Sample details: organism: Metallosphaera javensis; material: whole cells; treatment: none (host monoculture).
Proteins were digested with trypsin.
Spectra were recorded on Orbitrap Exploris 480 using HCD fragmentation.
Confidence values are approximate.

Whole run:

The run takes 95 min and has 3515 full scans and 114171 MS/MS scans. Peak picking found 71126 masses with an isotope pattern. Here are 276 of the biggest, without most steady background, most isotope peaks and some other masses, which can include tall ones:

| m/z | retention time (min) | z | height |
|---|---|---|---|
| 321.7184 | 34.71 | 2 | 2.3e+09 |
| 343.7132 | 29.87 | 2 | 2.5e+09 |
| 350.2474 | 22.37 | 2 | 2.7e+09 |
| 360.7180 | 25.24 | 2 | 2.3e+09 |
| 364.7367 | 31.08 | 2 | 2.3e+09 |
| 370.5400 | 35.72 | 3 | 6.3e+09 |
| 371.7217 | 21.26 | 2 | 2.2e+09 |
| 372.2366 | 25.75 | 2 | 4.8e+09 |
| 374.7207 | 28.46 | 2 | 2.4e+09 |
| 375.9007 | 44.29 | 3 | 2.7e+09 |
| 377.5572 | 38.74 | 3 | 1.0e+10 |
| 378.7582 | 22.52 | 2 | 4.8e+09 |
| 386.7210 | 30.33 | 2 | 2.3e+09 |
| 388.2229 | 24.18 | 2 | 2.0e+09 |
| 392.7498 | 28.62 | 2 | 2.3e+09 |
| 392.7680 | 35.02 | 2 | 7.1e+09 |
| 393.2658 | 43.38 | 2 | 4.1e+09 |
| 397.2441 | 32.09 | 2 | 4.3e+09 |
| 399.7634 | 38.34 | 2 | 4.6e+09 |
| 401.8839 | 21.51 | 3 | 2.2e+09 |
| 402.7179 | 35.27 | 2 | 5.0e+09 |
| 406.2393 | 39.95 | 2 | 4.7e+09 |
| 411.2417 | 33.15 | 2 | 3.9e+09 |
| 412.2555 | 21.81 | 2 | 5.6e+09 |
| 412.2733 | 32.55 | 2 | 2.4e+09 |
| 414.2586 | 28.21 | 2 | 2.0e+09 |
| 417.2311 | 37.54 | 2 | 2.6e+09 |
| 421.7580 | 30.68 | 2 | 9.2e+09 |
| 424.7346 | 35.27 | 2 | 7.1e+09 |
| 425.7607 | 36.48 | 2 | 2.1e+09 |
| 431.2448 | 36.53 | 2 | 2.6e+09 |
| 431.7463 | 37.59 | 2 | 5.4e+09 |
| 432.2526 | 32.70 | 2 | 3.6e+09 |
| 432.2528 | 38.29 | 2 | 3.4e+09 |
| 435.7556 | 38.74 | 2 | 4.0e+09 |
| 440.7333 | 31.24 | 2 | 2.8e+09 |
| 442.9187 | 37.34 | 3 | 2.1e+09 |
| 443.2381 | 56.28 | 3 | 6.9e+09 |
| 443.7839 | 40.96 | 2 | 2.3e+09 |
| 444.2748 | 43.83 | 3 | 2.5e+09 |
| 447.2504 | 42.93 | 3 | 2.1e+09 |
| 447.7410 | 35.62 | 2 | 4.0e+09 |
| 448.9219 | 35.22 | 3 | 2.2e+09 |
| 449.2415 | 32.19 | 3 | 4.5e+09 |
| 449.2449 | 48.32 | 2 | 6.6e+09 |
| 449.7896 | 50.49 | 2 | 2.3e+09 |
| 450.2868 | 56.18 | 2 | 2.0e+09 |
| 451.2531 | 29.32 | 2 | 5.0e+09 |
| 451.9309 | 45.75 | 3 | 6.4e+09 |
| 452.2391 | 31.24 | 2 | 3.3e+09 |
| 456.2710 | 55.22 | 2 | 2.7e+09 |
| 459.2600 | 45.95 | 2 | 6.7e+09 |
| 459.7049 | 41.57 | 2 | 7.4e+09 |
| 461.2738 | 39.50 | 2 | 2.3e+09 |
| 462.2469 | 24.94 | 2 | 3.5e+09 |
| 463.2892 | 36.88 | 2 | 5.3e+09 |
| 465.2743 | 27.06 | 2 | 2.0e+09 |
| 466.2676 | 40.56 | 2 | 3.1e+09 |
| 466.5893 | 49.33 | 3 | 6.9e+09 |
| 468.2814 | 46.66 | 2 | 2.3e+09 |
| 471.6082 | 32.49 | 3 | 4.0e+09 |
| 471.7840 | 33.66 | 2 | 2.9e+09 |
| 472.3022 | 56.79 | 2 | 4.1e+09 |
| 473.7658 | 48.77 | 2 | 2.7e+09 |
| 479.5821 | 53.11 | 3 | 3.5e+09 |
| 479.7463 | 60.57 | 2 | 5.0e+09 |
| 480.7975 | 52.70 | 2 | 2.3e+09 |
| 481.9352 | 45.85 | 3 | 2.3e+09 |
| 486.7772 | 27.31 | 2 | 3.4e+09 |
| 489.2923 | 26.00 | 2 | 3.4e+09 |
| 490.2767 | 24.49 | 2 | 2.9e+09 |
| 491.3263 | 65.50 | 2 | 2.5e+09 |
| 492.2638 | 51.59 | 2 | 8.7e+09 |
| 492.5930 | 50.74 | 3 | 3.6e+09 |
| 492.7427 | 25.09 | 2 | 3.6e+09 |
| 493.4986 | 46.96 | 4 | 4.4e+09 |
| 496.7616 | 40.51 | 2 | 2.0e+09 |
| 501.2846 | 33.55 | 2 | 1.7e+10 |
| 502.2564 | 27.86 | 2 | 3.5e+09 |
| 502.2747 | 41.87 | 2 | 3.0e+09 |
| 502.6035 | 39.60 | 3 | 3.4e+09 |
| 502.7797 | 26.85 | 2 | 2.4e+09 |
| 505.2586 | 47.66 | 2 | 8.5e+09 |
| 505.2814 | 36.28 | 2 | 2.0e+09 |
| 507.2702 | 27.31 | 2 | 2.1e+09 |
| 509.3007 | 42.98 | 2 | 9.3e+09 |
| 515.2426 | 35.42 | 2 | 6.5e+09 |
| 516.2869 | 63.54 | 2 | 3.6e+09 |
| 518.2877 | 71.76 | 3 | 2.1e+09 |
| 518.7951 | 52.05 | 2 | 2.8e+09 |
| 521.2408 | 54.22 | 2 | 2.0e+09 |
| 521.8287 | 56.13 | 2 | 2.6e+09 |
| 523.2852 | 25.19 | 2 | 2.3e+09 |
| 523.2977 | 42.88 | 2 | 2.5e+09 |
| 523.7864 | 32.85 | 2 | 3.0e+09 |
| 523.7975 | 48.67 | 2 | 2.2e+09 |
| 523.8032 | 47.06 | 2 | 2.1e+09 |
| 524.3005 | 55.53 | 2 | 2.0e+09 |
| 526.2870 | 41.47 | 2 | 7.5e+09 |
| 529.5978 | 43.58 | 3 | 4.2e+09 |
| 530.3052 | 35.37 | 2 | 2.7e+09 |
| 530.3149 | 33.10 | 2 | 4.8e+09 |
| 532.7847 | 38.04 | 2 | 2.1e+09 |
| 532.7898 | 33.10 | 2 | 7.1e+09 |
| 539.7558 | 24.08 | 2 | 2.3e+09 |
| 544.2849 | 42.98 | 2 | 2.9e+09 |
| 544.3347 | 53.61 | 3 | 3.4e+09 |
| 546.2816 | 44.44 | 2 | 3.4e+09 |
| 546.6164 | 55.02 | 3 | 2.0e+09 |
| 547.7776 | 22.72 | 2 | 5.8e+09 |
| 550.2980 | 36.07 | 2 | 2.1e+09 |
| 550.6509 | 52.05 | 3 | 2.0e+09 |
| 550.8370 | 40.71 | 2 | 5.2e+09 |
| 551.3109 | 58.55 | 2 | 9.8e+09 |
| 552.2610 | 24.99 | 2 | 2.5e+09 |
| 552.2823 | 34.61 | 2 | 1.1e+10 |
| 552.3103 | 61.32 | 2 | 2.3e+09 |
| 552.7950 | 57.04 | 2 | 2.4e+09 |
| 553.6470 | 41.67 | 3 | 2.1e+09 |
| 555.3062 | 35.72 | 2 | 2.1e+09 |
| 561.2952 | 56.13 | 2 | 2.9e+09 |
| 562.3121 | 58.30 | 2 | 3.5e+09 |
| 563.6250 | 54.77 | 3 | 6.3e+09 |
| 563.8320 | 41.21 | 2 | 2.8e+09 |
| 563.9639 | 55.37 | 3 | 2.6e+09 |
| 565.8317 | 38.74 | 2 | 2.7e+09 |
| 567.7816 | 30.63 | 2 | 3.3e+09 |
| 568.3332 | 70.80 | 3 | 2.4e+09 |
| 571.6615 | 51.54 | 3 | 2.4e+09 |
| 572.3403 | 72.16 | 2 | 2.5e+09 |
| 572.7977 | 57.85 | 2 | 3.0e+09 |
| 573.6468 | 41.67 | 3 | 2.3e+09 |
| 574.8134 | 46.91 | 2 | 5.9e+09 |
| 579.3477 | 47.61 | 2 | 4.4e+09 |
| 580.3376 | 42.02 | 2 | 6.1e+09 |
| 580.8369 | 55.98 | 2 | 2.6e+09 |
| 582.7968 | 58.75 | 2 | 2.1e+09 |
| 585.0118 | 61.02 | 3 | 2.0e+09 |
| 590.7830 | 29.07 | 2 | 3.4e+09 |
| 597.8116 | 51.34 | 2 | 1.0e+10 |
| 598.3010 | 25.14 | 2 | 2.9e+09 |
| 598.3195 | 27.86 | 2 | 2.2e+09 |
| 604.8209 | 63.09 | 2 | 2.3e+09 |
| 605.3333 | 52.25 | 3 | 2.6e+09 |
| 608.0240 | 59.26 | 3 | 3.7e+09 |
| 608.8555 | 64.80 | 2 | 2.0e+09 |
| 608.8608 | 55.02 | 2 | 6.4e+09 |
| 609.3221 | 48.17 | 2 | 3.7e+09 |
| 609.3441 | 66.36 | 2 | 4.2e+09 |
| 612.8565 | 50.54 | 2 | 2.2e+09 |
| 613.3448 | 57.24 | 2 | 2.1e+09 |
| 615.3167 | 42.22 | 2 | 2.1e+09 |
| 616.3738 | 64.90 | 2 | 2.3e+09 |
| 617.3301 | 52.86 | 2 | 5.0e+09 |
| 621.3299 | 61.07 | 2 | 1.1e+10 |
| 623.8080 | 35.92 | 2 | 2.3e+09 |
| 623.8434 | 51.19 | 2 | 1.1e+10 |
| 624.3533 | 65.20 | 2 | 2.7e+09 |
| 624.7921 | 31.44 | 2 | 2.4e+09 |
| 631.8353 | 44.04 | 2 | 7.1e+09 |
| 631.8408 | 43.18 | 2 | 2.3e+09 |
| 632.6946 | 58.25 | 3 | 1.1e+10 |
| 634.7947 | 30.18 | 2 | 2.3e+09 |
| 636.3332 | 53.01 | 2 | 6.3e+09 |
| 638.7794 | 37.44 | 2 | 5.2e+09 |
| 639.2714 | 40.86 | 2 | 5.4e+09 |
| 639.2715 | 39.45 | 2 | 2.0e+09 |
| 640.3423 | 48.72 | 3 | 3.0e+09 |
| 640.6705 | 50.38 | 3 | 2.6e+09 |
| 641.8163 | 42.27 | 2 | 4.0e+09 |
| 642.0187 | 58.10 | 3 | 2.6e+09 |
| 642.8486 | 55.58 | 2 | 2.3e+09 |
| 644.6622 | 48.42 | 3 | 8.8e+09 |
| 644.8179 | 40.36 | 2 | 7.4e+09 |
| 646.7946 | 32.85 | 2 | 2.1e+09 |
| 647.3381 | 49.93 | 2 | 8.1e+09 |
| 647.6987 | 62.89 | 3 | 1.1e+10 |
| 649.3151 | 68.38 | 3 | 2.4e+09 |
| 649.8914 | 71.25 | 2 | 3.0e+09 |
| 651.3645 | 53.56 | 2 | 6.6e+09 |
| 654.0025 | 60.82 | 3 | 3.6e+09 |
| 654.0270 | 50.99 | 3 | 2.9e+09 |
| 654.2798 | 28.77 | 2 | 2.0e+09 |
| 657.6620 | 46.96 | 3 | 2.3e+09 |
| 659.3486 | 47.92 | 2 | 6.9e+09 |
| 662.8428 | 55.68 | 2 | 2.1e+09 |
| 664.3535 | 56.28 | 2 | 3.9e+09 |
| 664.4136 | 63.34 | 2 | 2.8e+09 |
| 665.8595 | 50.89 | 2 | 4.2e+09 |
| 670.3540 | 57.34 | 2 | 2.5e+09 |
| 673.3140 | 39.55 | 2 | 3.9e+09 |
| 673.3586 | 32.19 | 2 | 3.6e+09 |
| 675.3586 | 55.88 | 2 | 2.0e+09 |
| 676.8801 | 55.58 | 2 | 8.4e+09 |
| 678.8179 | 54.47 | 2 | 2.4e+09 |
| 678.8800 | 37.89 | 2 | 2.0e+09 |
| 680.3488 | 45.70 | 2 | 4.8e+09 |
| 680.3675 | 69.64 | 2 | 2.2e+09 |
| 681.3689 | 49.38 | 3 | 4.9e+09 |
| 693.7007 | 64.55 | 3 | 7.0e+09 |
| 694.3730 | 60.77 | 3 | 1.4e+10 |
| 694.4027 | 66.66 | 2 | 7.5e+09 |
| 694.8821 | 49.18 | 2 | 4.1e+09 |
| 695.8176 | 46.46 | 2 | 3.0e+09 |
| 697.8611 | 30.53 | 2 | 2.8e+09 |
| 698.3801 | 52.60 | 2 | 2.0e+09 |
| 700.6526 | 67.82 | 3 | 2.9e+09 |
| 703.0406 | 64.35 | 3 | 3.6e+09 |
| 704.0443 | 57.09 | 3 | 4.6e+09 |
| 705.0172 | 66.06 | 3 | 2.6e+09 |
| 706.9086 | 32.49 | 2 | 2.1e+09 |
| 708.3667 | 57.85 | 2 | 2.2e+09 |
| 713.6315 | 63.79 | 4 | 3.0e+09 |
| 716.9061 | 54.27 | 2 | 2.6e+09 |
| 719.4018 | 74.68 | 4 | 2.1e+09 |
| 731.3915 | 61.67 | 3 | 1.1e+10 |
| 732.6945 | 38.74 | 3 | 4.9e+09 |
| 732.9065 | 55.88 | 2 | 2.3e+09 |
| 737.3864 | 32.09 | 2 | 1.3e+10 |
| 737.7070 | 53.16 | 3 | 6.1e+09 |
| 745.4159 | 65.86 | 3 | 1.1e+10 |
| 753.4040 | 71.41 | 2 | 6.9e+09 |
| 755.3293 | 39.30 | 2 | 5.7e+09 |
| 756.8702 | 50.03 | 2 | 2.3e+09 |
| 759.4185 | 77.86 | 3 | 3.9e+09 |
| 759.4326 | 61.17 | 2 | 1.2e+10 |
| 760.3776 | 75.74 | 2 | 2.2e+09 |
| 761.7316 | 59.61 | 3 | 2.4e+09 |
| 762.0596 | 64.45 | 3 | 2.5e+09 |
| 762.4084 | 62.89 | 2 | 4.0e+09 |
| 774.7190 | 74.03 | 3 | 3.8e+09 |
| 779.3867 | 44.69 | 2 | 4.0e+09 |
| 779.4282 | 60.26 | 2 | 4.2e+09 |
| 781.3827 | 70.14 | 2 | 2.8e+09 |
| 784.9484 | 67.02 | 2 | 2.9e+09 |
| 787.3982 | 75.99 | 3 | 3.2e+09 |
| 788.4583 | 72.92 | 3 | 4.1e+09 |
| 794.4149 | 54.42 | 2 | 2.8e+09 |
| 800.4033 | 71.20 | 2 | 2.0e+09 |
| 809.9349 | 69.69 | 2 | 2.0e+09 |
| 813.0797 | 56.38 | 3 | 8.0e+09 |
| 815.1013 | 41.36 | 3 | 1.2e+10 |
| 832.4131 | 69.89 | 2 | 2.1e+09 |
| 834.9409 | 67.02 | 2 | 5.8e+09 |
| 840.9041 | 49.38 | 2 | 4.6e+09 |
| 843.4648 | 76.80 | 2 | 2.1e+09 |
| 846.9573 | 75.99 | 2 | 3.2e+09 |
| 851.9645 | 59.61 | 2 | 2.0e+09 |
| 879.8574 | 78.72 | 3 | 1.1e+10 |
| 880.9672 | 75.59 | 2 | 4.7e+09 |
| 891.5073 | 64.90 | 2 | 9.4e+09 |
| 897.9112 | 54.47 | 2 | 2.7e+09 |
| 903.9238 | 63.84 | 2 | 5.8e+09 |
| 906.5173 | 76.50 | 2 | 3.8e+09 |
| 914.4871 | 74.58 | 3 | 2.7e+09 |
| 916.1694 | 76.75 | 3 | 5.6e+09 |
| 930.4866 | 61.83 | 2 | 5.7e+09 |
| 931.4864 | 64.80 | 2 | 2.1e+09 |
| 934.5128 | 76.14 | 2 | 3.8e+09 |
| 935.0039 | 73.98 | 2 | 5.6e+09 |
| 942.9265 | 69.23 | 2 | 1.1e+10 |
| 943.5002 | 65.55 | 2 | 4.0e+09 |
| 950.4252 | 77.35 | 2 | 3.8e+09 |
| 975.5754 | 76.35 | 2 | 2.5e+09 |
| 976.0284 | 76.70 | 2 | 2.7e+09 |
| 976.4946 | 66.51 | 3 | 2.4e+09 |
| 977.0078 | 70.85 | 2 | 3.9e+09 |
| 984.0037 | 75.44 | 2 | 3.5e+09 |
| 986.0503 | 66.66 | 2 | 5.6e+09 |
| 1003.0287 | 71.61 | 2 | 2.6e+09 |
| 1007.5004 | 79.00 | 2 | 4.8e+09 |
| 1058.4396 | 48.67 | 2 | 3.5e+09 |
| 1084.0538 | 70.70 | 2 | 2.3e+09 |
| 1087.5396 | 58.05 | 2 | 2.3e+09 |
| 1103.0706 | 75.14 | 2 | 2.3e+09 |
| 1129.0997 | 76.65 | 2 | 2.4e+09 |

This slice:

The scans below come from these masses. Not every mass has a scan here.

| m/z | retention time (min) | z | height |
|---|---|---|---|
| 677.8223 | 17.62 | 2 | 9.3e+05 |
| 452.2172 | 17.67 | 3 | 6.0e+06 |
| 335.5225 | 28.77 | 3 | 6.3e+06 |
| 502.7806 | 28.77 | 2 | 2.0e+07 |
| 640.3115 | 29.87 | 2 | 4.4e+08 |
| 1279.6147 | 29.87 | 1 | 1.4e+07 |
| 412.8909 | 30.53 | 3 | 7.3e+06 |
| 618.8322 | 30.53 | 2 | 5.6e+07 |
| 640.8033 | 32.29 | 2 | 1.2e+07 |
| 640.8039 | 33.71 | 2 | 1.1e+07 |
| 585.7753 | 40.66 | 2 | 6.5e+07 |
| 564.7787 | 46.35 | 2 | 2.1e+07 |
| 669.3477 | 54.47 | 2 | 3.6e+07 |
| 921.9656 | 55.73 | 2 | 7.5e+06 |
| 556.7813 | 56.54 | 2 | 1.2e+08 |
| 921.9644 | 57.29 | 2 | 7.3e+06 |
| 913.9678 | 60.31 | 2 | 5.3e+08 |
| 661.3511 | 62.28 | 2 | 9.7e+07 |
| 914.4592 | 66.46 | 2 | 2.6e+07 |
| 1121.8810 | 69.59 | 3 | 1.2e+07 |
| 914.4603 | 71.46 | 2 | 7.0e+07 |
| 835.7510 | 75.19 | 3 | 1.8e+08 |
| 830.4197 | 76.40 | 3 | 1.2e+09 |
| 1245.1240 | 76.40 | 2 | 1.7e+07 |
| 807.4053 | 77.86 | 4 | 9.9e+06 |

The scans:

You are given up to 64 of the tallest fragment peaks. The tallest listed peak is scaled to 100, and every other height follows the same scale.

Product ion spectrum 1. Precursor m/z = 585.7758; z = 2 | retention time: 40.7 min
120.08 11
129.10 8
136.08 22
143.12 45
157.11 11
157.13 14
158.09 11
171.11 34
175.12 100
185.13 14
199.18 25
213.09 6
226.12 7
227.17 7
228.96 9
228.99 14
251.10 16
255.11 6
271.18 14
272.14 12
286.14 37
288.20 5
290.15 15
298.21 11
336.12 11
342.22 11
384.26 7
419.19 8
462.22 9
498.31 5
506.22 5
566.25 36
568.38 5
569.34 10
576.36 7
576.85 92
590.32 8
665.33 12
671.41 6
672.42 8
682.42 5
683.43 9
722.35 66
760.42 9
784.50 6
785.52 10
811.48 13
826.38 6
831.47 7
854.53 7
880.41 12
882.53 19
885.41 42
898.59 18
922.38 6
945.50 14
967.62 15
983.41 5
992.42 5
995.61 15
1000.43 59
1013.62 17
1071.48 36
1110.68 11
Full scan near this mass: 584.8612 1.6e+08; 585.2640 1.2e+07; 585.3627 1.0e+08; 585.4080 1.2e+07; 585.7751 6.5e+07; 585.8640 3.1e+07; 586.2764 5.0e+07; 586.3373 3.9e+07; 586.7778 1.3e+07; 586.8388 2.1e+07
Fragment matches:
  175.12 y1 +R
  290.15 y2 +D
  419.19 y3 +E
  566.25 y4 +F
  665.33 y5 +V
  722.35 y6 +G
  885.41 y7 +Y
  1000.43 y8 +D
  1071.48 y9 +A
  171.11 b2 +VA
  286.14 b3 +D
  506.22 b5 +YG
  157.11 y1-18
  158.09 y1-17
  272.14 y2-18
  983.41 y8-17
  143.12 a2
  336.12 int. DYG
  120.08 imm(F)
  136.08 imm(Y)
Possible sequences:
1) VADYGVFEDR (prob. 99%)

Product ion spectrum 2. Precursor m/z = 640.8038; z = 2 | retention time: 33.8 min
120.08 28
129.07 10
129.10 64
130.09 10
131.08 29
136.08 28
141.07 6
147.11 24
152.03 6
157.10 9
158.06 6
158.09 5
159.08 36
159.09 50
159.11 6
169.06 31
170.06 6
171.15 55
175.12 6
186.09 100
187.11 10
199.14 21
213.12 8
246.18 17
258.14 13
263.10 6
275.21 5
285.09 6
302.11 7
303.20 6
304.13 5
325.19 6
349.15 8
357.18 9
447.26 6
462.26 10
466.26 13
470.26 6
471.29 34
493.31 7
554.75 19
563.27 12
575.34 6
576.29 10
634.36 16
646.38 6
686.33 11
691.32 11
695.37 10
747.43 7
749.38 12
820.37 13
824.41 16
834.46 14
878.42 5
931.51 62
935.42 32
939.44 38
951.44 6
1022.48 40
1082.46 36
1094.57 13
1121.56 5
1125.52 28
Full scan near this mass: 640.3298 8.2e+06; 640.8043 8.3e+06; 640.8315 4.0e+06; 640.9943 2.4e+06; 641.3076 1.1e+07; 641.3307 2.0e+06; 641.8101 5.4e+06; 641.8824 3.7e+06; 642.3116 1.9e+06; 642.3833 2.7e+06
Fragment matches:
  147.11 y1 +K
  246.18 y2 +V
  447.26 y4 +NS
  576.29 y5 +E
  691.32 y6 +N[Deamidated]
  820.37 y7 +E
  1082.46 y9 +FD
  199.14 b2 +VV
  129.10 y1-18
  130.09 y1-17
  171.15 a2
  120.08 imm(F)
Possible sequences:
1) VVFDEN[Deamidated]ENSVK (prob. 98%)

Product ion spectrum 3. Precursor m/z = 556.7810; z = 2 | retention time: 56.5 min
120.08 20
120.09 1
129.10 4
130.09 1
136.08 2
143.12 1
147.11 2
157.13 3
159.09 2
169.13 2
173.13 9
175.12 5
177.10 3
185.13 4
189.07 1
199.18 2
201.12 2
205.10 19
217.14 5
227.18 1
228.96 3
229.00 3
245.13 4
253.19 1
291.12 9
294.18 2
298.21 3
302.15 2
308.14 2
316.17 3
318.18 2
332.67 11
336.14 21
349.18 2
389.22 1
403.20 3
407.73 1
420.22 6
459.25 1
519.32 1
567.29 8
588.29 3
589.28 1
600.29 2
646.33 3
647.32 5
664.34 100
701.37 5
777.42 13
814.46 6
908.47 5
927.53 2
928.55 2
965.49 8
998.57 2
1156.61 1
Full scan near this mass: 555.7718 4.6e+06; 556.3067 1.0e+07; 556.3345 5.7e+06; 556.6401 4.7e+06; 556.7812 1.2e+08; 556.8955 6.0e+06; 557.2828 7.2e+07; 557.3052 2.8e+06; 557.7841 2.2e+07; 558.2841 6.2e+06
Fragment matches:
  175.12 y1 +R
  349.18 y3 +SS
  420.22 y4 +A
  567.29 y5 +F
  664.34 y6 +P
  332.67 y6^2+
  777.42 y7 +L
  389.22 y7^2+
  908.47 y8 +M
  965.49 y9 +G
  205.10 b2 +FG
  336.14 b3 +M
  403.20 y4-17
  646.33 y6-18
  647.32 y6-17
  177.10 a2
  308.14 a3
  189.07 int. GM
  245.13 int. PF
  302.15 int. GML
  316.17 int. PFA
  120.08 imm(F)
Possible sequences:
1) FGMLPFASSR (prob. 99%)

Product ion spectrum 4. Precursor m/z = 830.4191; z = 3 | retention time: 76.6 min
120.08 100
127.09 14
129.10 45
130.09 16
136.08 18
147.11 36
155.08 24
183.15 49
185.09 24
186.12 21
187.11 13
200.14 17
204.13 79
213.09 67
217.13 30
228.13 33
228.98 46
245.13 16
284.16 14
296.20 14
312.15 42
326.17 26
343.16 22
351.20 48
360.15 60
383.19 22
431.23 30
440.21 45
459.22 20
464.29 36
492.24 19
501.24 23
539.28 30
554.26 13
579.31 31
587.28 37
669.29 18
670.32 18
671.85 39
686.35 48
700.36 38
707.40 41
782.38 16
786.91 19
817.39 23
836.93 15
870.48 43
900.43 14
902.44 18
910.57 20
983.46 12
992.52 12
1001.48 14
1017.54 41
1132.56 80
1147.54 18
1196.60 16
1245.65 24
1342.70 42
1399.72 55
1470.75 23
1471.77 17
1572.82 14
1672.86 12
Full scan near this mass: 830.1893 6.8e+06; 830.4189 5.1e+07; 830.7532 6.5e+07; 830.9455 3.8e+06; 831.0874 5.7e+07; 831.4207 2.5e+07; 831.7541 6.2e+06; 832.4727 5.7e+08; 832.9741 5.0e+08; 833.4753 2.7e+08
Fragment matches: no ion series assigned
Possible sequences: unassigned

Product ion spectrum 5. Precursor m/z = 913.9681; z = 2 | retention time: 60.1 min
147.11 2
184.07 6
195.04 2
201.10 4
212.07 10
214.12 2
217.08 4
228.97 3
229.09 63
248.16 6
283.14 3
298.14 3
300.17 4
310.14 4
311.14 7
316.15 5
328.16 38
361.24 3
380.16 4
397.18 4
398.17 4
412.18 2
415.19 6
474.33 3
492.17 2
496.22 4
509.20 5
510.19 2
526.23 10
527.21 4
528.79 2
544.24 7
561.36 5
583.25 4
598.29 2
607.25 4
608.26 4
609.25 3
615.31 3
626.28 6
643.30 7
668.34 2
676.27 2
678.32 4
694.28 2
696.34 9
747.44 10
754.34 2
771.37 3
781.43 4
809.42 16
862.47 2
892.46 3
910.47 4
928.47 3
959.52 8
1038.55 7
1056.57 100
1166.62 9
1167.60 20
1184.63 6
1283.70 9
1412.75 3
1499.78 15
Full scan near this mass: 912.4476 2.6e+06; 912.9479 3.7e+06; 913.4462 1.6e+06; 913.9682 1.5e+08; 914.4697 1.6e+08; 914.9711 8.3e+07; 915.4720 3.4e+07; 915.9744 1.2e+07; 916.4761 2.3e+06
Fragment matches:
  147.11 y1 +K
  248.16 y2 +T
  361.24 y3 +I
  474.33 y4 +L
  561.36 y5 +S
  747.44 y6 +W
  862.47 y7 +D
  959.52 y8 +P
  1056.57 y9 +P
  528.79 y9^2+
  1184.63 y10 +Q
  1283.70 y11 +V
  1412.75 y12 +E
  1499.78 y13 +S
  229.09 b2 +NN
  328.16 b3 +V
  415.19 b4 +S
  544.24 b5 +E
  643.30 b6 +V
  771.37 b7 +Q
  1038.55 y9-18
  1166.62 y10-18
  1167.60 y10-17
  212.07 b2-17
  311.14 b3-17
  397.18 b4-18
  398.17 b4-17
  526.23 b5-18
  527.21 b5-17
  626.28 b6-17
  754.34 b7-17
  201.10 a2
  300.17 a3
  615.31 a6
  214.12 int. NV
  217.08 int. SE
  298.14 int. VSE-18
  316.15 int. VSE
  496.22 int. PPDW
  583.25 int. PPDWS
  696.34 int. PPDWSL
Possible sequences:
1) NNVSEVQPPDWSLITK (prob. 99%)

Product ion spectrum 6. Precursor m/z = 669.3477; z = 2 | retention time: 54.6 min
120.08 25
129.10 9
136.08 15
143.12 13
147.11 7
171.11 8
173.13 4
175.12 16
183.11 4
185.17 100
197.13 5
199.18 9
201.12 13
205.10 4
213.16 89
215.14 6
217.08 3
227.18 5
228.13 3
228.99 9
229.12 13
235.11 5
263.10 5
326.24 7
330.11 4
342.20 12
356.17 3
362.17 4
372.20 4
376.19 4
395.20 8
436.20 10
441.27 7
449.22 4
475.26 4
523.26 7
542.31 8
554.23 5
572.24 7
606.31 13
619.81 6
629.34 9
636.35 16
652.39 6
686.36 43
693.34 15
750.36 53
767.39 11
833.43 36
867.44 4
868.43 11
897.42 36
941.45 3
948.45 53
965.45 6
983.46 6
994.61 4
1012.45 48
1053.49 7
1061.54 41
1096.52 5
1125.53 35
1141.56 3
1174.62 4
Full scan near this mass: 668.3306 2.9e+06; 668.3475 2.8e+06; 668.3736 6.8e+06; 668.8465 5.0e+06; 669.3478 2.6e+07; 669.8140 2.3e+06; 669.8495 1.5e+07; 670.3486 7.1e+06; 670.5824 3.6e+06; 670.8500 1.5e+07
Fragment matches:
  175.12 y1 +R
  436.20 y3 +NM[Oxidation]
  606.31 y5 +GI
  693.34 y6 +S
  750.36 y7 +G
  897.42 y8 +F
  1012.45 y9 +D
  1125.53 y10 +L
  213.16 b2 +IV
  326.24 b3 +L
  441.27 b4 +D
  372.20 y3-64
  686.36 y7-64
  833.43 y8-64
  948.45 y9-64
  1061.54 y10-64
  185.17 a2
  143.12 int. GI-28
  171.11 int. GI
  201.12 int. LD-28
  205.10 int. FG
  228.13 int. IN
  229.12 int. LD
  235.11 int. DF-28
  263.10 int. DF
  376.19 int. LDF
  120.08 imm(F)
Possible sequences:
1) IVLDFGSGINM[Oxidation]R (prob. 99%)

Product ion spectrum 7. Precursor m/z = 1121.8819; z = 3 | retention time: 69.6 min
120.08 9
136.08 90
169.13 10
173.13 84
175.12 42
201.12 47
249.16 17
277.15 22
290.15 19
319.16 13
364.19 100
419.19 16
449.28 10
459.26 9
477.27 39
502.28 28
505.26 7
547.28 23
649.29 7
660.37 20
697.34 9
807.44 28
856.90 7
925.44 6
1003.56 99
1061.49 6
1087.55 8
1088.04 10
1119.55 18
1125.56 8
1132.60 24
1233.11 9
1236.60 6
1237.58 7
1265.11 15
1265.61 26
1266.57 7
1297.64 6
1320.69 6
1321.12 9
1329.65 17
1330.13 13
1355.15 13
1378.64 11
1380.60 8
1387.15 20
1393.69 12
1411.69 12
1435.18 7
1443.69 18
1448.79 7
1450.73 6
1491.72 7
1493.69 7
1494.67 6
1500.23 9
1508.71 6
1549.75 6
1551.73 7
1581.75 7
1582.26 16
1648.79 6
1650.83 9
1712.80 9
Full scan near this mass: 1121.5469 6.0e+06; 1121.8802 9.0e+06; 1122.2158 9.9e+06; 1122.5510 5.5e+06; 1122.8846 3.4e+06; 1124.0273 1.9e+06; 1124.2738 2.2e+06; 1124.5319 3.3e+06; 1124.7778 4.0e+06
Fragment matches: no ion series assigned
Possible sequences: none found

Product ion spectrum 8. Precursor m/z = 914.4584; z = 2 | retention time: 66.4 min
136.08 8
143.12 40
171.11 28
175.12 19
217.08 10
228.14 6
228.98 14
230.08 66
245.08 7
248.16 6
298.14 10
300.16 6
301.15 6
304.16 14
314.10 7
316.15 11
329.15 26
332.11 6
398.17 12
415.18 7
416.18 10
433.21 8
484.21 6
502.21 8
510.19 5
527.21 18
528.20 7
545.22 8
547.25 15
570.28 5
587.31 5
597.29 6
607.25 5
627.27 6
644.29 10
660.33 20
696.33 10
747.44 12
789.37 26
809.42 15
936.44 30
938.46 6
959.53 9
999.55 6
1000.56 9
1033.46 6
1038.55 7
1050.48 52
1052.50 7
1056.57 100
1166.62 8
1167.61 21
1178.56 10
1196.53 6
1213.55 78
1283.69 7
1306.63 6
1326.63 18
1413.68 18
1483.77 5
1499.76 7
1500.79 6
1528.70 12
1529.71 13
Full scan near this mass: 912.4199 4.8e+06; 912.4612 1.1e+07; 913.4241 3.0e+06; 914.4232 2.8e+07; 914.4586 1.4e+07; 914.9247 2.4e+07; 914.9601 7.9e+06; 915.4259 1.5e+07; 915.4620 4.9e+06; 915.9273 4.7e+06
Relative to scan 5, this peptide measures about 0.98 Da heavier. The peaks in common include that scan's y2, y6, y8, y9, y11 and y13. Moved by the same mass: scan 5's b2 to 230.08, b3 to 329.15, b4 to 416.18, b5 to 545.22, b6 to 644.29.
Fragment matches:
  248.16 y2 +TK
  747.44 y6
  959.53 y8 +PD
  1056.57 y9 +P
  1283.69 y11 +VQ
  1499.76 y13 +SE
  230.08 b2 +NN[Deamidated]
  329.15 b3 +V
  416.18 b4 +S
  545.22 b5 +E
  644.29 b6 +V
  1166.62 y10-18
  1167.61 y10-17
  398.17 b4-18
  527.21 b5-18
  301.15 a3
  298.14 int. VSE-18
  316.15 int. VSE
  696.33 int. PPDWSL
Possible sequences:
1) NN[Deamidated]VSEVQPPDWSLITK (prob. 70%)
2) N[Deamidated]NVSEVQPPDWSLITK (prob. 30%)
Same sequence; the site is what is uncertain.

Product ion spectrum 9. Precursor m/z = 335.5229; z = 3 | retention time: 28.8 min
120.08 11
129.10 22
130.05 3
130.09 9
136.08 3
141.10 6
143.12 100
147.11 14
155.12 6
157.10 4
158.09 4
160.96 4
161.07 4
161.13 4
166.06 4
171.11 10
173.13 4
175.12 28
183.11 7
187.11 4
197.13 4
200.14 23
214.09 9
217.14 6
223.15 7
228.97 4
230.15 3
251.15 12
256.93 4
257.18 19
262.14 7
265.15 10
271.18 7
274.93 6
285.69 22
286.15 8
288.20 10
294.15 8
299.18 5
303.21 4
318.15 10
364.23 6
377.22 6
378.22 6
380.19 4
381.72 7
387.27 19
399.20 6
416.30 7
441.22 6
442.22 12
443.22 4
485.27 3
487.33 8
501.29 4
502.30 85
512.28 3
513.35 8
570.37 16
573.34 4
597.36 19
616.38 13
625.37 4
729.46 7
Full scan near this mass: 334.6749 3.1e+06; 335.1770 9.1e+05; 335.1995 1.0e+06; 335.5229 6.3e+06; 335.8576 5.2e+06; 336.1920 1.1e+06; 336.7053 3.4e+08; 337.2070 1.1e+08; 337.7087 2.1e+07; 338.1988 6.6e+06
Fragment matches:
  175.12 y1 +R
  303.21 y2 +K
  416.30 y3 +L
  487.33 y4 +A
  616.38 y5 +E
  729.46 y6 +L
  158.09 y1-17
  200.14 y3-17^2+
Possible sequences:
1) SGMLEALKR (prob. 90%)

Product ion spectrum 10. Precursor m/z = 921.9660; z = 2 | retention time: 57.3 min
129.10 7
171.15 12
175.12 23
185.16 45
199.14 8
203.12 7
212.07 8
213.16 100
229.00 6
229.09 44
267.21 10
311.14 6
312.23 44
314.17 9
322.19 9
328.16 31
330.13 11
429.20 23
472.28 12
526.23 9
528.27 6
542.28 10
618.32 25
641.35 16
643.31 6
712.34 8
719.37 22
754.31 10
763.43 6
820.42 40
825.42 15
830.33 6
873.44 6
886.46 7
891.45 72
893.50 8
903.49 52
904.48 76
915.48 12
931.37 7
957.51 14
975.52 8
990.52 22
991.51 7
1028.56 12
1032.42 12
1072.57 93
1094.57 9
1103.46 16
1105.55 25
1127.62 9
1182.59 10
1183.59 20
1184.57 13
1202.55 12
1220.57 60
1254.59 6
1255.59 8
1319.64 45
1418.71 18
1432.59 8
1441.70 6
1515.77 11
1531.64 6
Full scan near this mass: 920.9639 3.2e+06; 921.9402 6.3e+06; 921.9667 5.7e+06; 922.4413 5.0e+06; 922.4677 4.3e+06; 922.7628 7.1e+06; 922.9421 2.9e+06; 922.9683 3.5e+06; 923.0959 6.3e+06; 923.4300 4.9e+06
Fragment matches:
  763.43 y6
  975.52 y8 +PD
  1072.57 y9 +P
  1515.77 y13
  229.09 b2 +NN
  328.16 b3 +V
  643.31 b6 +SEV
  129.10 y1-18
  957.51 y8-18
  528.27 y9-17^2+
  1182.59 y10-18
  1183.59 y10-17
  641.35 y11-18^2+
  212.07 b2-17
  311.14 b3-17
  526.23 b5-18
Possible sequences:
1) NNVSEVQPPDW[Oxidation]SLITK (prob. 30%)

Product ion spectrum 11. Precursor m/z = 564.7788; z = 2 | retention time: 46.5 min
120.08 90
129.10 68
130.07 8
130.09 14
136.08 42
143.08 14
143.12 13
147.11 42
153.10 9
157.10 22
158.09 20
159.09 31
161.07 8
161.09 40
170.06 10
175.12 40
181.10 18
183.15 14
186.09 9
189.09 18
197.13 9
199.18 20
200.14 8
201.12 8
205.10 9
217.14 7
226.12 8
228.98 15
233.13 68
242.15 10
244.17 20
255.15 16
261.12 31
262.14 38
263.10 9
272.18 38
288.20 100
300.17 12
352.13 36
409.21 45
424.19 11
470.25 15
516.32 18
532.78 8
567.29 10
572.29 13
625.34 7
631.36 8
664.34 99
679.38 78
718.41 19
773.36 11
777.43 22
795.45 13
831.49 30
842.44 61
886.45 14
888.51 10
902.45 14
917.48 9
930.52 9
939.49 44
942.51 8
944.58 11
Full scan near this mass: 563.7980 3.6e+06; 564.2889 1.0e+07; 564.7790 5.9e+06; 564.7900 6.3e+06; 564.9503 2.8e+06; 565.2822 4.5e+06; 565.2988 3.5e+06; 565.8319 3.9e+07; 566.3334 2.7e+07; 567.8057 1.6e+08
Compared with scan 3, the neutral mass is about 16.00 Da heavier. Shared peaks include that scan's b2, y1, y5, y6 and y7. Moved by the same mass: that scan's b3 to 352.13.
Fragment matches:
  175.12 y1 +R
  567.29 y5
  664.34 y6 +P
  777.43 y7 +L
  205.10 b2 +FG
  352.13 b3 +M[Oxidation]
  158.09 y1-17
  917.48 y9-64
  532.78 p-64^2+
  120.08 imm(F)
Possible sequences:
1) FGM[Oxidation]LPFASSR (prob. 90%)
2) YGMLPFSSAR (prob. 10%)
Another sequence also explains some of the peaks.

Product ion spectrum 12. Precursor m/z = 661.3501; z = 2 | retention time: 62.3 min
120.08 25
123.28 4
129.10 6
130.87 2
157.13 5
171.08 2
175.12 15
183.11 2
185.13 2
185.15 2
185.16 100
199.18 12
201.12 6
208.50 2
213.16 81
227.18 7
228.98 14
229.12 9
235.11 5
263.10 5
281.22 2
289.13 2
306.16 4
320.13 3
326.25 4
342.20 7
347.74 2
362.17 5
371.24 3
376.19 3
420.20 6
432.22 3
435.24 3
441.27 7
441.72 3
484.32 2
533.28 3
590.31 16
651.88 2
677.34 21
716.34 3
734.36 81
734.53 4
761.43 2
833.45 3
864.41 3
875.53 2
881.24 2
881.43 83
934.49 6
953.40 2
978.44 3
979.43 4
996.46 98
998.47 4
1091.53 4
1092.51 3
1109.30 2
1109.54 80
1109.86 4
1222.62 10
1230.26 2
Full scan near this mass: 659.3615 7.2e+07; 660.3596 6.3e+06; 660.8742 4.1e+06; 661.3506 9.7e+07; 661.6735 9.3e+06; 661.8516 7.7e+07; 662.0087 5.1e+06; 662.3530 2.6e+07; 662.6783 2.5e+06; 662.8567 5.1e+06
Compared with scan 6, the neutral mass is about 16.00 Da lighter. Recurring here: that scan's b2, b3, b4 and y1. Moved by the same mass: that scan's y3 to 420.20, y5 to 590.31, y6 to 677.34, y7 to 734.36, y8 to 881.43.
Fragment matches:
  175.12 y1 +R
  306.16 y2 +M
  420.20 y3 +N
  533.28 y4 +I
  590.31 y5 +G
  677.34 y6 +S
  734.36 y7 +G
  881.43 y8 +F
  996.46 y9 +D
  1109.54 y10 +L
  213.16 b2 +IV
  326.25 b3 +L
  441.27 b4 +D
  289.13 y2-17
  864.41 y8-17
  432.22 y8-18^2+
  978.44 y9-18
  979.43 y9-17
  1091.53 y10-18
  1092.51 y10-17
  185.16 a2
  201.12 int. LD-28
  229.12 int. LD
  235.11 int. DF-28
  263.10 int. DF
  320.13 int. DFG
  376.19 int. LDF
  120.08 imm(F)
Possible sequences:
1) IVLDFGSGINMR (prob. 99%)

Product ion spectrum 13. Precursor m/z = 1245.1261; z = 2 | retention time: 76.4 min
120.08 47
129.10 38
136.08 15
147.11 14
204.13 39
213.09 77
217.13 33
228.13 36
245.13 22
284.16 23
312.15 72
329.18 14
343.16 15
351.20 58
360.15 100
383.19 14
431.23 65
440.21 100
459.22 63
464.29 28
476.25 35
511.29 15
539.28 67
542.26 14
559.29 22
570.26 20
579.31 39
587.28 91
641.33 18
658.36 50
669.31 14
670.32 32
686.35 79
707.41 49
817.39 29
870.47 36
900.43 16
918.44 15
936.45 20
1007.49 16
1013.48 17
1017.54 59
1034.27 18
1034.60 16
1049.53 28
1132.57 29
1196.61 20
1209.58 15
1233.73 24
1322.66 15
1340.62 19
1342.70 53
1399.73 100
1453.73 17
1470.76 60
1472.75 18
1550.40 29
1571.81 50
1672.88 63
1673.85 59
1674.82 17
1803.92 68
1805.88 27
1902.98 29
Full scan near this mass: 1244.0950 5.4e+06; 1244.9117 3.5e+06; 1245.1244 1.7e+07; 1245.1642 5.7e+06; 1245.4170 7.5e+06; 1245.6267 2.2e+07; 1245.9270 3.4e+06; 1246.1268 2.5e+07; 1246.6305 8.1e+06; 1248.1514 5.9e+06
Fragment matches: no ion series assigned
Possible sequences: not identified

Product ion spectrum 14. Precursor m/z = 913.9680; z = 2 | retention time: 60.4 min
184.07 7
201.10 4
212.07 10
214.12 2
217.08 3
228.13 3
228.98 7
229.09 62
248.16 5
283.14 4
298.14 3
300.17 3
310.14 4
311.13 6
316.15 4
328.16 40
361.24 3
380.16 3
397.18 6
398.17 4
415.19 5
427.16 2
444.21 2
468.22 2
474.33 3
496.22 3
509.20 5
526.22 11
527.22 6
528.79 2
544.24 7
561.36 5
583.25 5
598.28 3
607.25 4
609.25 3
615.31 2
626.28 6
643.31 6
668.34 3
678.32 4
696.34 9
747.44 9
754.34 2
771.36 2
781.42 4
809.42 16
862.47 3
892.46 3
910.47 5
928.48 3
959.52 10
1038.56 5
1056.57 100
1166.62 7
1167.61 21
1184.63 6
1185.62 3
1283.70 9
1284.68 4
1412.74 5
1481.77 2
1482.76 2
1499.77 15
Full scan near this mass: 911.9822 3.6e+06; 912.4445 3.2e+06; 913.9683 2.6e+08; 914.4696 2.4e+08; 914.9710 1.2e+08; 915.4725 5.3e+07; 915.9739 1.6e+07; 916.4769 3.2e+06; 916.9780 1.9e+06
The same precursor as scan 5 and at about the same time. The peaks in common include scan 5's y7, y8, y9, y9^2+, y10, y11, y12 and y13.
Fragment matches:
  248.16 y2 +TK
  361.24 y3 +I
  474.33 y4 +L
  561.36 y5 +S
  747.44 y6 +W
  862.47 y7 +D
  959.52 y8 +P
  1056.57 y9 +P
  528.79 y9^2+
  1184.63 y10 +Q
  1283.70 y11 +V
  1412.74 y12 +E
  1499.77 y13 +S
  229.09 b2 +NN
  328.16 b3 +V
  415.19 b4 +S
  544.24 b5 +E
  643.31 b6 +V
  771.36 b7 +Q
  1038.56 y9-18
  1166.62 y10-18
  1167.61 y10-17
  1481.77 y13-18
  212.07 b2-17
  311.13 b3-17
  397.18 b4-18
  398.17 b4-17
  526.22 b5-18
  527.22 b5-17
  626.28 b6-17
  201.10 a2
  300.17 a3
  615.31 a6
  214.12 int. NV
  217.08 int. SE
  228.13 int. VQ
  298.14 int. VSE-18
  316.15 int. VSE
  444.21 int. SEVQ
  496.22 int. PPDW
  583.25 int. PPDWS
  696.34 int. PPDWSL
  1482.76 y13-18 isotope
Possible sequences:
1) NNVSEVQPPDWSLITK (prob. 99%)

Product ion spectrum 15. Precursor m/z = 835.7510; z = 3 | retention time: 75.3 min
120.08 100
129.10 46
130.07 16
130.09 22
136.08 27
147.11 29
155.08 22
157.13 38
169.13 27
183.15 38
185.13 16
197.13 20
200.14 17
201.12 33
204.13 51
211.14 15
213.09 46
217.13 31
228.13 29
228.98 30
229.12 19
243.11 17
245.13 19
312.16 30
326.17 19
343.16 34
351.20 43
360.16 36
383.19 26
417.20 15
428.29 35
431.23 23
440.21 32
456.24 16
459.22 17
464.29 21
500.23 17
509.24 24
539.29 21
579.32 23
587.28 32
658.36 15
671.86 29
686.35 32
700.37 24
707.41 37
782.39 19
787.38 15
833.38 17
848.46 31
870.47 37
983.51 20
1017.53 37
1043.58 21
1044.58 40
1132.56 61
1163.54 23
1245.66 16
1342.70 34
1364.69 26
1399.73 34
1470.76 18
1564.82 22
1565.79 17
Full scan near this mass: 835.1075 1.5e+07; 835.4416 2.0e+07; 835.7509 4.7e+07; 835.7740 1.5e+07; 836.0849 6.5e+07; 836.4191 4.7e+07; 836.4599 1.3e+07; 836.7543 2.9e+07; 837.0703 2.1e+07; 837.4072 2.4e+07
Fragment matches: no ion series assigned
Possible sequences: not identified

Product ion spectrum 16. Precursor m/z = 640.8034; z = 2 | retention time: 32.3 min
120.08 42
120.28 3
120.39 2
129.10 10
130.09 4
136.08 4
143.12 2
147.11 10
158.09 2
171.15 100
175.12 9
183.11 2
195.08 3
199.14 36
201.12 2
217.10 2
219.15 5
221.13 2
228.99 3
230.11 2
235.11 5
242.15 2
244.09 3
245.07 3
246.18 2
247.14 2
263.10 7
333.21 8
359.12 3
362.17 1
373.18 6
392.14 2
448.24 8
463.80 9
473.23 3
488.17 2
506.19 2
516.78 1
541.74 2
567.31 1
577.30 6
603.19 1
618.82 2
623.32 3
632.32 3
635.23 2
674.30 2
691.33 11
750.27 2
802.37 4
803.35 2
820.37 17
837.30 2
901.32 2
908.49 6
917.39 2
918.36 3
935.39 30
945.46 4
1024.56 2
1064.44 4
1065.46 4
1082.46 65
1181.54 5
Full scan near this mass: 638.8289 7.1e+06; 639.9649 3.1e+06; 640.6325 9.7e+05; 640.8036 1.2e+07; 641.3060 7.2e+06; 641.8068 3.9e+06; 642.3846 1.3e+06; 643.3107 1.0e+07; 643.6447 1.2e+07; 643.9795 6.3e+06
Same precursor as scan 2. A modification may sit on another residue here, which would move the fragments between the two sites. Recurring here: scan 2's b2, y1, y2, y6, y7 and y9.
Fragment matches:
  147.11 y1 +K
  246.18 y2 +V
  333.21 y3 +S
  448.24 y4 +N[Deamidated]
  691.33 y6 +NE
  820.37 y7 +E
  935.39 y8 +D
  1082.46 y9 +F
  541.74 y9^2+
  1181.54 y10 +V
  199.14 b2 +VV
  129.10 y1-18
  130.09 y1-17
  674.30 y6-17
  1064.44 y9-18
  171.15 a2
  219.15 int. VF-28
  235.11 int. FD-28
  244.09 int. EN
  245.07 int. DE
  247.14 int. VF
  263.10 int. FD
  359.12 int. DEN
  362.17 int. VFD
  392.14 int. FDE
  488.17 int. DENE
  506.19 int. FDEN
  120.08 imm(F)
Possible sequences:
1) VVFDENEN[Deamidated]SVK (prob. 98%)

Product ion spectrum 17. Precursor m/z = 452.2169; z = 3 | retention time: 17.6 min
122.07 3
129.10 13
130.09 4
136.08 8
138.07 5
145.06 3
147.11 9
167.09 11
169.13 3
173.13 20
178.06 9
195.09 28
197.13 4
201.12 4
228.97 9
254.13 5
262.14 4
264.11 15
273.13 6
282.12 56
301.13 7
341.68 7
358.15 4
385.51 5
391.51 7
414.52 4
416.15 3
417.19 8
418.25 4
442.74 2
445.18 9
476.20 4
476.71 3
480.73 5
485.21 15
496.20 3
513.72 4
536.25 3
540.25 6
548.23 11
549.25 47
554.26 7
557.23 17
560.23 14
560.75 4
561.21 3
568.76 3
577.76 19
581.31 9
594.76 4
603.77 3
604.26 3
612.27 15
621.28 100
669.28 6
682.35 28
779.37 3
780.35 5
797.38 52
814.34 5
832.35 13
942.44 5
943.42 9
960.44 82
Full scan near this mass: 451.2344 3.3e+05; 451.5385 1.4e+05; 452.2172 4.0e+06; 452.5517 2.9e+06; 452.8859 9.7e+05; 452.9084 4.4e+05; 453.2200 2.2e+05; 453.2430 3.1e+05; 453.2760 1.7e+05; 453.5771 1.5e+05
Fragment matches:
  147.11 y1 +K
  262.14 y2 +D
  418.25 y3 +R
  581.31 y4 +Y
  682.35 y5 +T
  341.68 y5^2+
  797.38 y6 +D
  960.44 y7 +Y
  480.73 y7^2+
  549.25 y8^2+ +H
  577.76 y9^2+ +G
  385.51 y9^3+
  621.28 y10^2+ +S
  414.52 y10^3+
  201.12 b2 +IS
  129.10 y1-18
  130.09 y1-17
  779.37 y6-18
  780.35 y6-17
  942.44 y7-18
  943.42 y7-17
  568.76 y9-18^2+
  612.27 y10-18^2+
  540.25 b5-18
  173.13 a2
  145.06 int. SG
  167.09 int. GH-28
  195.09 int. GH
  264.11 int. SGH-18
  273.13 int. HY-28
  282.12 int. SGH
  301.13 int. HY
  358.15 int. GHY
  416.15 int. HYD
  536.25 int. DTYR
  136.08 imm(Y)
Possible sequences:
1) ISGHYDTYRDK (prob. 99%)

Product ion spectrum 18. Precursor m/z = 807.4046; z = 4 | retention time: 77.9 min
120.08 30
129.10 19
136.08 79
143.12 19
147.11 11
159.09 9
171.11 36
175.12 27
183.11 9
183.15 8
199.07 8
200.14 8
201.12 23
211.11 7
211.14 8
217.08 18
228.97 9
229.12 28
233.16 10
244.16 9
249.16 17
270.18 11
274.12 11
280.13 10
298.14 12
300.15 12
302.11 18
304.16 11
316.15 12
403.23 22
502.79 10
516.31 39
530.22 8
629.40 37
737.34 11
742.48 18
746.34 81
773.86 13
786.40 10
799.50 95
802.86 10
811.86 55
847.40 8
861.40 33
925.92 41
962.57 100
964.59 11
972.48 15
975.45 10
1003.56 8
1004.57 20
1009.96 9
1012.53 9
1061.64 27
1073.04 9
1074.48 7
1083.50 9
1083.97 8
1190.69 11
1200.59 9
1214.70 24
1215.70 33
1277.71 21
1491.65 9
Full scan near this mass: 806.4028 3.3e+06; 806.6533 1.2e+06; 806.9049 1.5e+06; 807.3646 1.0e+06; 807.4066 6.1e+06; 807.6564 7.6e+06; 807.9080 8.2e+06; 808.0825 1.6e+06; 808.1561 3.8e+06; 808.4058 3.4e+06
Fragment matches:
  175.12 y1 +R
  304.16 y2 +E
  403.23 y3 +V
  516.31 y4 +I
  629.40 y5 +L
  742.48 y6 +L
  799.50 y7 +G
  962.57 y8 +Y
  1061.64 y9 +V
  1190.69 y10 +E
  1277.71 y11 +S
  217.08 b2 +TD
  746.34 b12^2+
  811.86 b13^2+ +M
  861.40 b14^2+ +V
  925.92 b15^2+ +E
  975.45 b16^2+ +V
  1083.50 b18^2+ +SE
  199.07 b2-18
  737.34 b12-18^2+
  802.86 b13-18^2+
  1009.96 b17-18^2+
  1074.48 b18-18^2+
  143.12 int. GL-28
  171.11 int. GL
  201.12 int. VE-28
  211.11 int. VE-18
  229.12 int. VE
  298.14 int. EVS-18
  316.15 int. EVS
  120.08 imm(F)
  136.08 imm(Y)
Possible sequences:
1) TDKQFHTEFLEDMVEVSEVYGLLIVER (prob. 99%)

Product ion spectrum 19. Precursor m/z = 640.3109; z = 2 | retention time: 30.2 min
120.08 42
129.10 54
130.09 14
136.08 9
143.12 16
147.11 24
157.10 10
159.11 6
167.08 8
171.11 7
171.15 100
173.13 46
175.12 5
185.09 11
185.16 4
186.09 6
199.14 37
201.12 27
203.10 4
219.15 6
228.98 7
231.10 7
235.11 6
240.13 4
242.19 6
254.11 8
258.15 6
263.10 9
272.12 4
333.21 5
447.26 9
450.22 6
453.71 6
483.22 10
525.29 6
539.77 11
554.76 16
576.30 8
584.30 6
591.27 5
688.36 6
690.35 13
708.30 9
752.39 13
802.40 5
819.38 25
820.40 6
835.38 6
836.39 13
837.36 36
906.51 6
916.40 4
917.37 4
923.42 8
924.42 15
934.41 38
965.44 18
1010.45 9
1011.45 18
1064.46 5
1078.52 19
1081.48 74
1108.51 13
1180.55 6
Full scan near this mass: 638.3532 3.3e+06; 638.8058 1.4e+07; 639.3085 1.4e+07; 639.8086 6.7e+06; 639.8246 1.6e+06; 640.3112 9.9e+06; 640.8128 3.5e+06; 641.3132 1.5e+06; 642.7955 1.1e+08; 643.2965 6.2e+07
Against scan 16, the neutral mass is about 0.99 Da lighter. Shared peaks include scan 16's b2, y1 and y3. Moved by the same mass: scan 16's y4 to 447.26, y6 to 690.35, y7 to 819.38, y8 to 934.41, y9 to 1081.48.
Fragment matches:
  147.11 y1 +K
  333.21 y3 +SV
  447.26 y4 +N
  576.30 y5 +E
  690.35 y6 +N
  819.38 y7 +E
  934.41 y8 +D
  1081.48 y9 +F
  1180.55 y10 +V
  199.14 b2 +VV
  129.10 y1-18
  130.09 y1-17
  916.40 y8-18
  1064.46 y9-17
  171.15 a2
  235.11 int. FD-28
  263.10 int. FD
  120.08 imm(F)
Possible sequences:
1) VVFDENENSVK (prob. 99%)

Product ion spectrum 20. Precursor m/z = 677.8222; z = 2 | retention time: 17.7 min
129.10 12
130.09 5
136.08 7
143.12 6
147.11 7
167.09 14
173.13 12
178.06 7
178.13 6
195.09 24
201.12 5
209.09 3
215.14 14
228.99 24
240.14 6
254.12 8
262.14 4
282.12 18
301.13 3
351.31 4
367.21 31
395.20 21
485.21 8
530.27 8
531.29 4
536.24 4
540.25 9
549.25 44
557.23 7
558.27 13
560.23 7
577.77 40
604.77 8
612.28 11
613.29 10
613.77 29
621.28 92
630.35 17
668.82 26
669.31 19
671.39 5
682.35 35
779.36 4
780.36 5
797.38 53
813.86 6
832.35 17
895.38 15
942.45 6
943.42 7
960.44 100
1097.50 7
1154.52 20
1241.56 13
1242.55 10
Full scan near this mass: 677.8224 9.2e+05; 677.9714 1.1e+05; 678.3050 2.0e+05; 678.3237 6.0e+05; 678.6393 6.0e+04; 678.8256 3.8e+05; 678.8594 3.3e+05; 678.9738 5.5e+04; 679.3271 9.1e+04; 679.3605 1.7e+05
Same neutral mass as scan 17, at another charge and at about the same time. The peaks in common include scan 17's y1, y2, y5, y6, y7, y8^2+, y9^2+ and y10^2+.
Fragment matches:
  147.11 y1 +K
  262.14 y2 +D
  682.35 y5 +TYR
  797.38 y6 +D
  960.44 y7 +Y
  1097.50 y8 +H
  549.25 y8^2+
  1154.52 y9 +G
  577.77 y9^2+
  1241.56 y10 +S
  621.28 y10^2+
  201.12 b2 +IS
  395.20 b4 +GH
  558.27 b5 +Y
  604.77 b10^2+
  129.10 y1-18
  130.09 y1-17
  612.28 y10-18^2+
  240.14 b3-18
  173.13 a2
  367.21 a4
  530.27 a5
  668.82 p-18^2+
  669.31 p-17^2+
  167.09 int. GH-28
  195.09 int. GH
  282.12 int. SGH
  301.13 int. HY
  136.08 imm(Y)
Possible sequences:
1) ISGHYDTYRDK (prob. 99%)

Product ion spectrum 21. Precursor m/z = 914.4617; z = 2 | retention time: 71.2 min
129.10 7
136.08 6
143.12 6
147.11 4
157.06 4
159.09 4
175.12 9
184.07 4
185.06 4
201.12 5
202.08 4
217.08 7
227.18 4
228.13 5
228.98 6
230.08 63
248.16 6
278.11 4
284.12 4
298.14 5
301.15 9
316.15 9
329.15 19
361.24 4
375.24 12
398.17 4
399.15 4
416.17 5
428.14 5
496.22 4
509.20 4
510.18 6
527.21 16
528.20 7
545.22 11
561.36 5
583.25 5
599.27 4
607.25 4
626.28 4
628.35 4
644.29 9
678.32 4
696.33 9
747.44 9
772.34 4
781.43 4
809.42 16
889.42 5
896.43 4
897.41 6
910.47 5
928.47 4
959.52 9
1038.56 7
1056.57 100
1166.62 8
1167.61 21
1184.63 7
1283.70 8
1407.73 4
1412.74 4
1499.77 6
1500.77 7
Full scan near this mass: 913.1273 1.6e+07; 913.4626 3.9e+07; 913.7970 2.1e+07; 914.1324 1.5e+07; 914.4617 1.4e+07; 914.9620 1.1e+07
Relative to scan 5, this peptide measures about 0.99 Da heavier. The peaks in common include scan 5's y5, y6, y8, y9, y10, y11, y12 and y13. Shifted by that mass: that scan's b2 to 230.08, b3 to 329.15, b4 to 416.17, b5 to 545.22, b6 to 644.29.
Fragment matches:
  147.11 y1 +K
  248.16 y2 +T
  361.24 y3 +I
  561.36 y5 +SL
  747.44 y6 +W
  959.52 y8 +PD
  1056.57 y9 +P
  1184.63 y10 +Q
  1283.70 y11 +V
  1412.74 y12 +E
  1499.77 y13 +S
  230.08 b2 +NN[Deamidated]
  329.15 b3 +V
  416.17 b4 +S
  545.22 b5 +E
  644.29 b6 +V
  772.34 b7 +Q
  129.10 y1-18
  1038.56 y9-18
  1166.62 y10-18
  1167.61 y10-17
  398.17 b4-18
  399.15 b4-17
  527.21 b5-18
  626.28 b6-18
  202.08 a2
  301.15 a3
  201.12 int. SL
  217.08 int. SE
  227.18 int. LI
  228.13 int. VQ
  298.14 int. VSE-18
  316.15 int. VSE
  496.22 int. PPDW
  583.25 int. PPDWS
  696.33 int. PPDWSL
  159.09 imm(W)
  1500.77 y13 isotope
Possible sequences:
1) NN[Deamidated]VSEVQPPDWSLITK (prob. 60%)
2) N[Deamidated]NVSEVQPPDWSLITK (prob. 35%)
Same sequence; the site is what is uncertain.

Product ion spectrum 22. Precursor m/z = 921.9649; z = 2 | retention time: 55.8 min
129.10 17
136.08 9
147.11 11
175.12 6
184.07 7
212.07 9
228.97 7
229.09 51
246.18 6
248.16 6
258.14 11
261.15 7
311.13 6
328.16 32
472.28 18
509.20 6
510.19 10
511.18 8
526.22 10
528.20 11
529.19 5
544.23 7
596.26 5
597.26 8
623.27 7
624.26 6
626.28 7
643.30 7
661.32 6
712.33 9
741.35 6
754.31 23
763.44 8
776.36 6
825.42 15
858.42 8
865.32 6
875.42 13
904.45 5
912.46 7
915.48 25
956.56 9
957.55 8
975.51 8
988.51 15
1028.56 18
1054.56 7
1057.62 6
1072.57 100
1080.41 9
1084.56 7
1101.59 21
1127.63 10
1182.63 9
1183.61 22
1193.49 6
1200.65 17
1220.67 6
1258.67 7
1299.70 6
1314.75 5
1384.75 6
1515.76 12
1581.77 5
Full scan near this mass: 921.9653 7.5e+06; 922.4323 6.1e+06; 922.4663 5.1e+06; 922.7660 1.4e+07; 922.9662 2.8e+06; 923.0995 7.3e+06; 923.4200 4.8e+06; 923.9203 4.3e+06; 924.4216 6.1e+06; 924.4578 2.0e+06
Compared with scan 5, the neutral mass is about 15.99 Da heavier. The peaks in common include that scan's b2, b3, b5, b6, y1 and y2. Moved by the same mass: that scan's y6 to 763.44, y8 to 975.51, y9 to 1072.57, y11 to 1299.70, y13 to 1515.76.
Fragment matches:
  147.11 y1 +K
  248.16 y2 +T
  763.44 y6
  975.51 y8 +PD
  1072.57 y9 +P
  1299.70 y11 +VQ
  1515.76 y13 +SE
  229.09 b2 +NN
  328.16 b3 +V
  544.23 b5 +SE
  643.30 b6 +V
  129.10 y1-18
  1054.56 y9-18
  1182.63 y10-18
  1183.61 y10-17
  212.07 b2-17
  311.13 b3-17
  526.22 b5-18
  626.28 b6-17
  712.33 int. PPDW[Oxidation]SL
Possible sequences:
1) NNVSEVQPPDW[Oxidation]SLITK (prob. 70%)

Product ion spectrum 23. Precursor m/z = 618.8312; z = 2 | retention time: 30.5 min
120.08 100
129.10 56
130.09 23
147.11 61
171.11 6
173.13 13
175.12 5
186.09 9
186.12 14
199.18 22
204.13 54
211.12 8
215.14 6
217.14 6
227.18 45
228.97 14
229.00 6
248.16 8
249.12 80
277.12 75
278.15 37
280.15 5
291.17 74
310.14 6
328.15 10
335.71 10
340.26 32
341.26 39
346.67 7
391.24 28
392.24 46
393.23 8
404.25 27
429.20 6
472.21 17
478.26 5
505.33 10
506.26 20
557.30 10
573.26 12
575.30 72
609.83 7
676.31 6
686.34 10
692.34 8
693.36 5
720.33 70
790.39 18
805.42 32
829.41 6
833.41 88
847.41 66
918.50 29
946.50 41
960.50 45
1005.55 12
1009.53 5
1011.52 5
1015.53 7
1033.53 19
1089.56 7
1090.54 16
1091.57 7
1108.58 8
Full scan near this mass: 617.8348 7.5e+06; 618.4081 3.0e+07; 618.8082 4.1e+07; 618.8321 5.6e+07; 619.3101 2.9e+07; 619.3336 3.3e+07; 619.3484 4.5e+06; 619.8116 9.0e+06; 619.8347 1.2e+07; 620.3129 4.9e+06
Fragment matches:
  147.11 y1 +K
  204.13 y2 +G
  291.17 y3 +S
  404.25 y4 +L
  472.21 b4
  573.26 b5 +T
  720.33 b6 +F
  833.41 b7 +I
  946.50 b8 +L
  1033.53 b9 +S
  1090.54 b10 +G
  129.10 y1-18
  130.09 y1-17
  186.12 y2-18
  211.12 b2-17
  1015.53 b9-18
  805.42 a7
  918.50 a8
  609.83 p-18^2+
  120.08 imm(F)
Possible sequences:
1) AREDTFILSGK (prob. 99%)
Likely also present: FEIGSQPTETK, 2+, precursor 618.81. Ions: y2 248.16, b2 277.12, y5 575.30, y7 790.39, y8 847.41, y9 960.50

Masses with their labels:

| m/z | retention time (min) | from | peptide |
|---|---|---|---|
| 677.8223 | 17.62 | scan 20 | ISGHYDTYRDK |
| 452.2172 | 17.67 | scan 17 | ISGHYDTYRDK |
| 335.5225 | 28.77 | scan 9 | SGMLEALKR |
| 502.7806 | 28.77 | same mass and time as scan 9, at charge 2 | SGMLEALKR |
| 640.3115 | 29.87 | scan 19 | VVFDENENSVK |
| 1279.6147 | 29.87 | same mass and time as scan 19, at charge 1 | VVFDENENSVK |
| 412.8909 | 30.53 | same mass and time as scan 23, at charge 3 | AREDTFILSGK |
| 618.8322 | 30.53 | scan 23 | AREDTFILSGK |
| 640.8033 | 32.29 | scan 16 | VVFDENEN[Deamidated]SVK |
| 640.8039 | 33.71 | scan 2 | VVFDEN[Deamidated]ENSVK |
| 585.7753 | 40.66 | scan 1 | VADYGVFEDR |
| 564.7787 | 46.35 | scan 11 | FGM[Oxidation]LPFASSR |
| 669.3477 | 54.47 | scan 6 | IVLDFGSGINM[Oxidation]R |
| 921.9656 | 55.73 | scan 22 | NNVSEVQPPDW[Oxidation]SLITK (uncertain) |
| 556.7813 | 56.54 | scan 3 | FGMLPFASSR |
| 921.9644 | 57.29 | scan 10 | NNVSEVQPPDW[Oxidation]SLITK (only a guess) |
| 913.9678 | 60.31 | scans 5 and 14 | NNVSEVQPPDWSLITK |
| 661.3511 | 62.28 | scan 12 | IVLDFGSGINMR |
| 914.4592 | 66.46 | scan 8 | NN[Deamidated]VSEVQPPDWSLITK (site uncertain) |
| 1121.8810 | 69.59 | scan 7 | not assigned |
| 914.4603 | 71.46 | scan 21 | NN[Deamidated]VSEVQPPDWSLITK (site uncertain) |
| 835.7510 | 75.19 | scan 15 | not assigned |
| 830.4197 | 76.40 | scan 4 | not assigned |
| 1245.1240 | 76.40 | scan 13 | not assigned |
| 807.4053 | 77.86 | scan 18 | TDKQFHTEFLEDMVEVSEVYGLLIVER |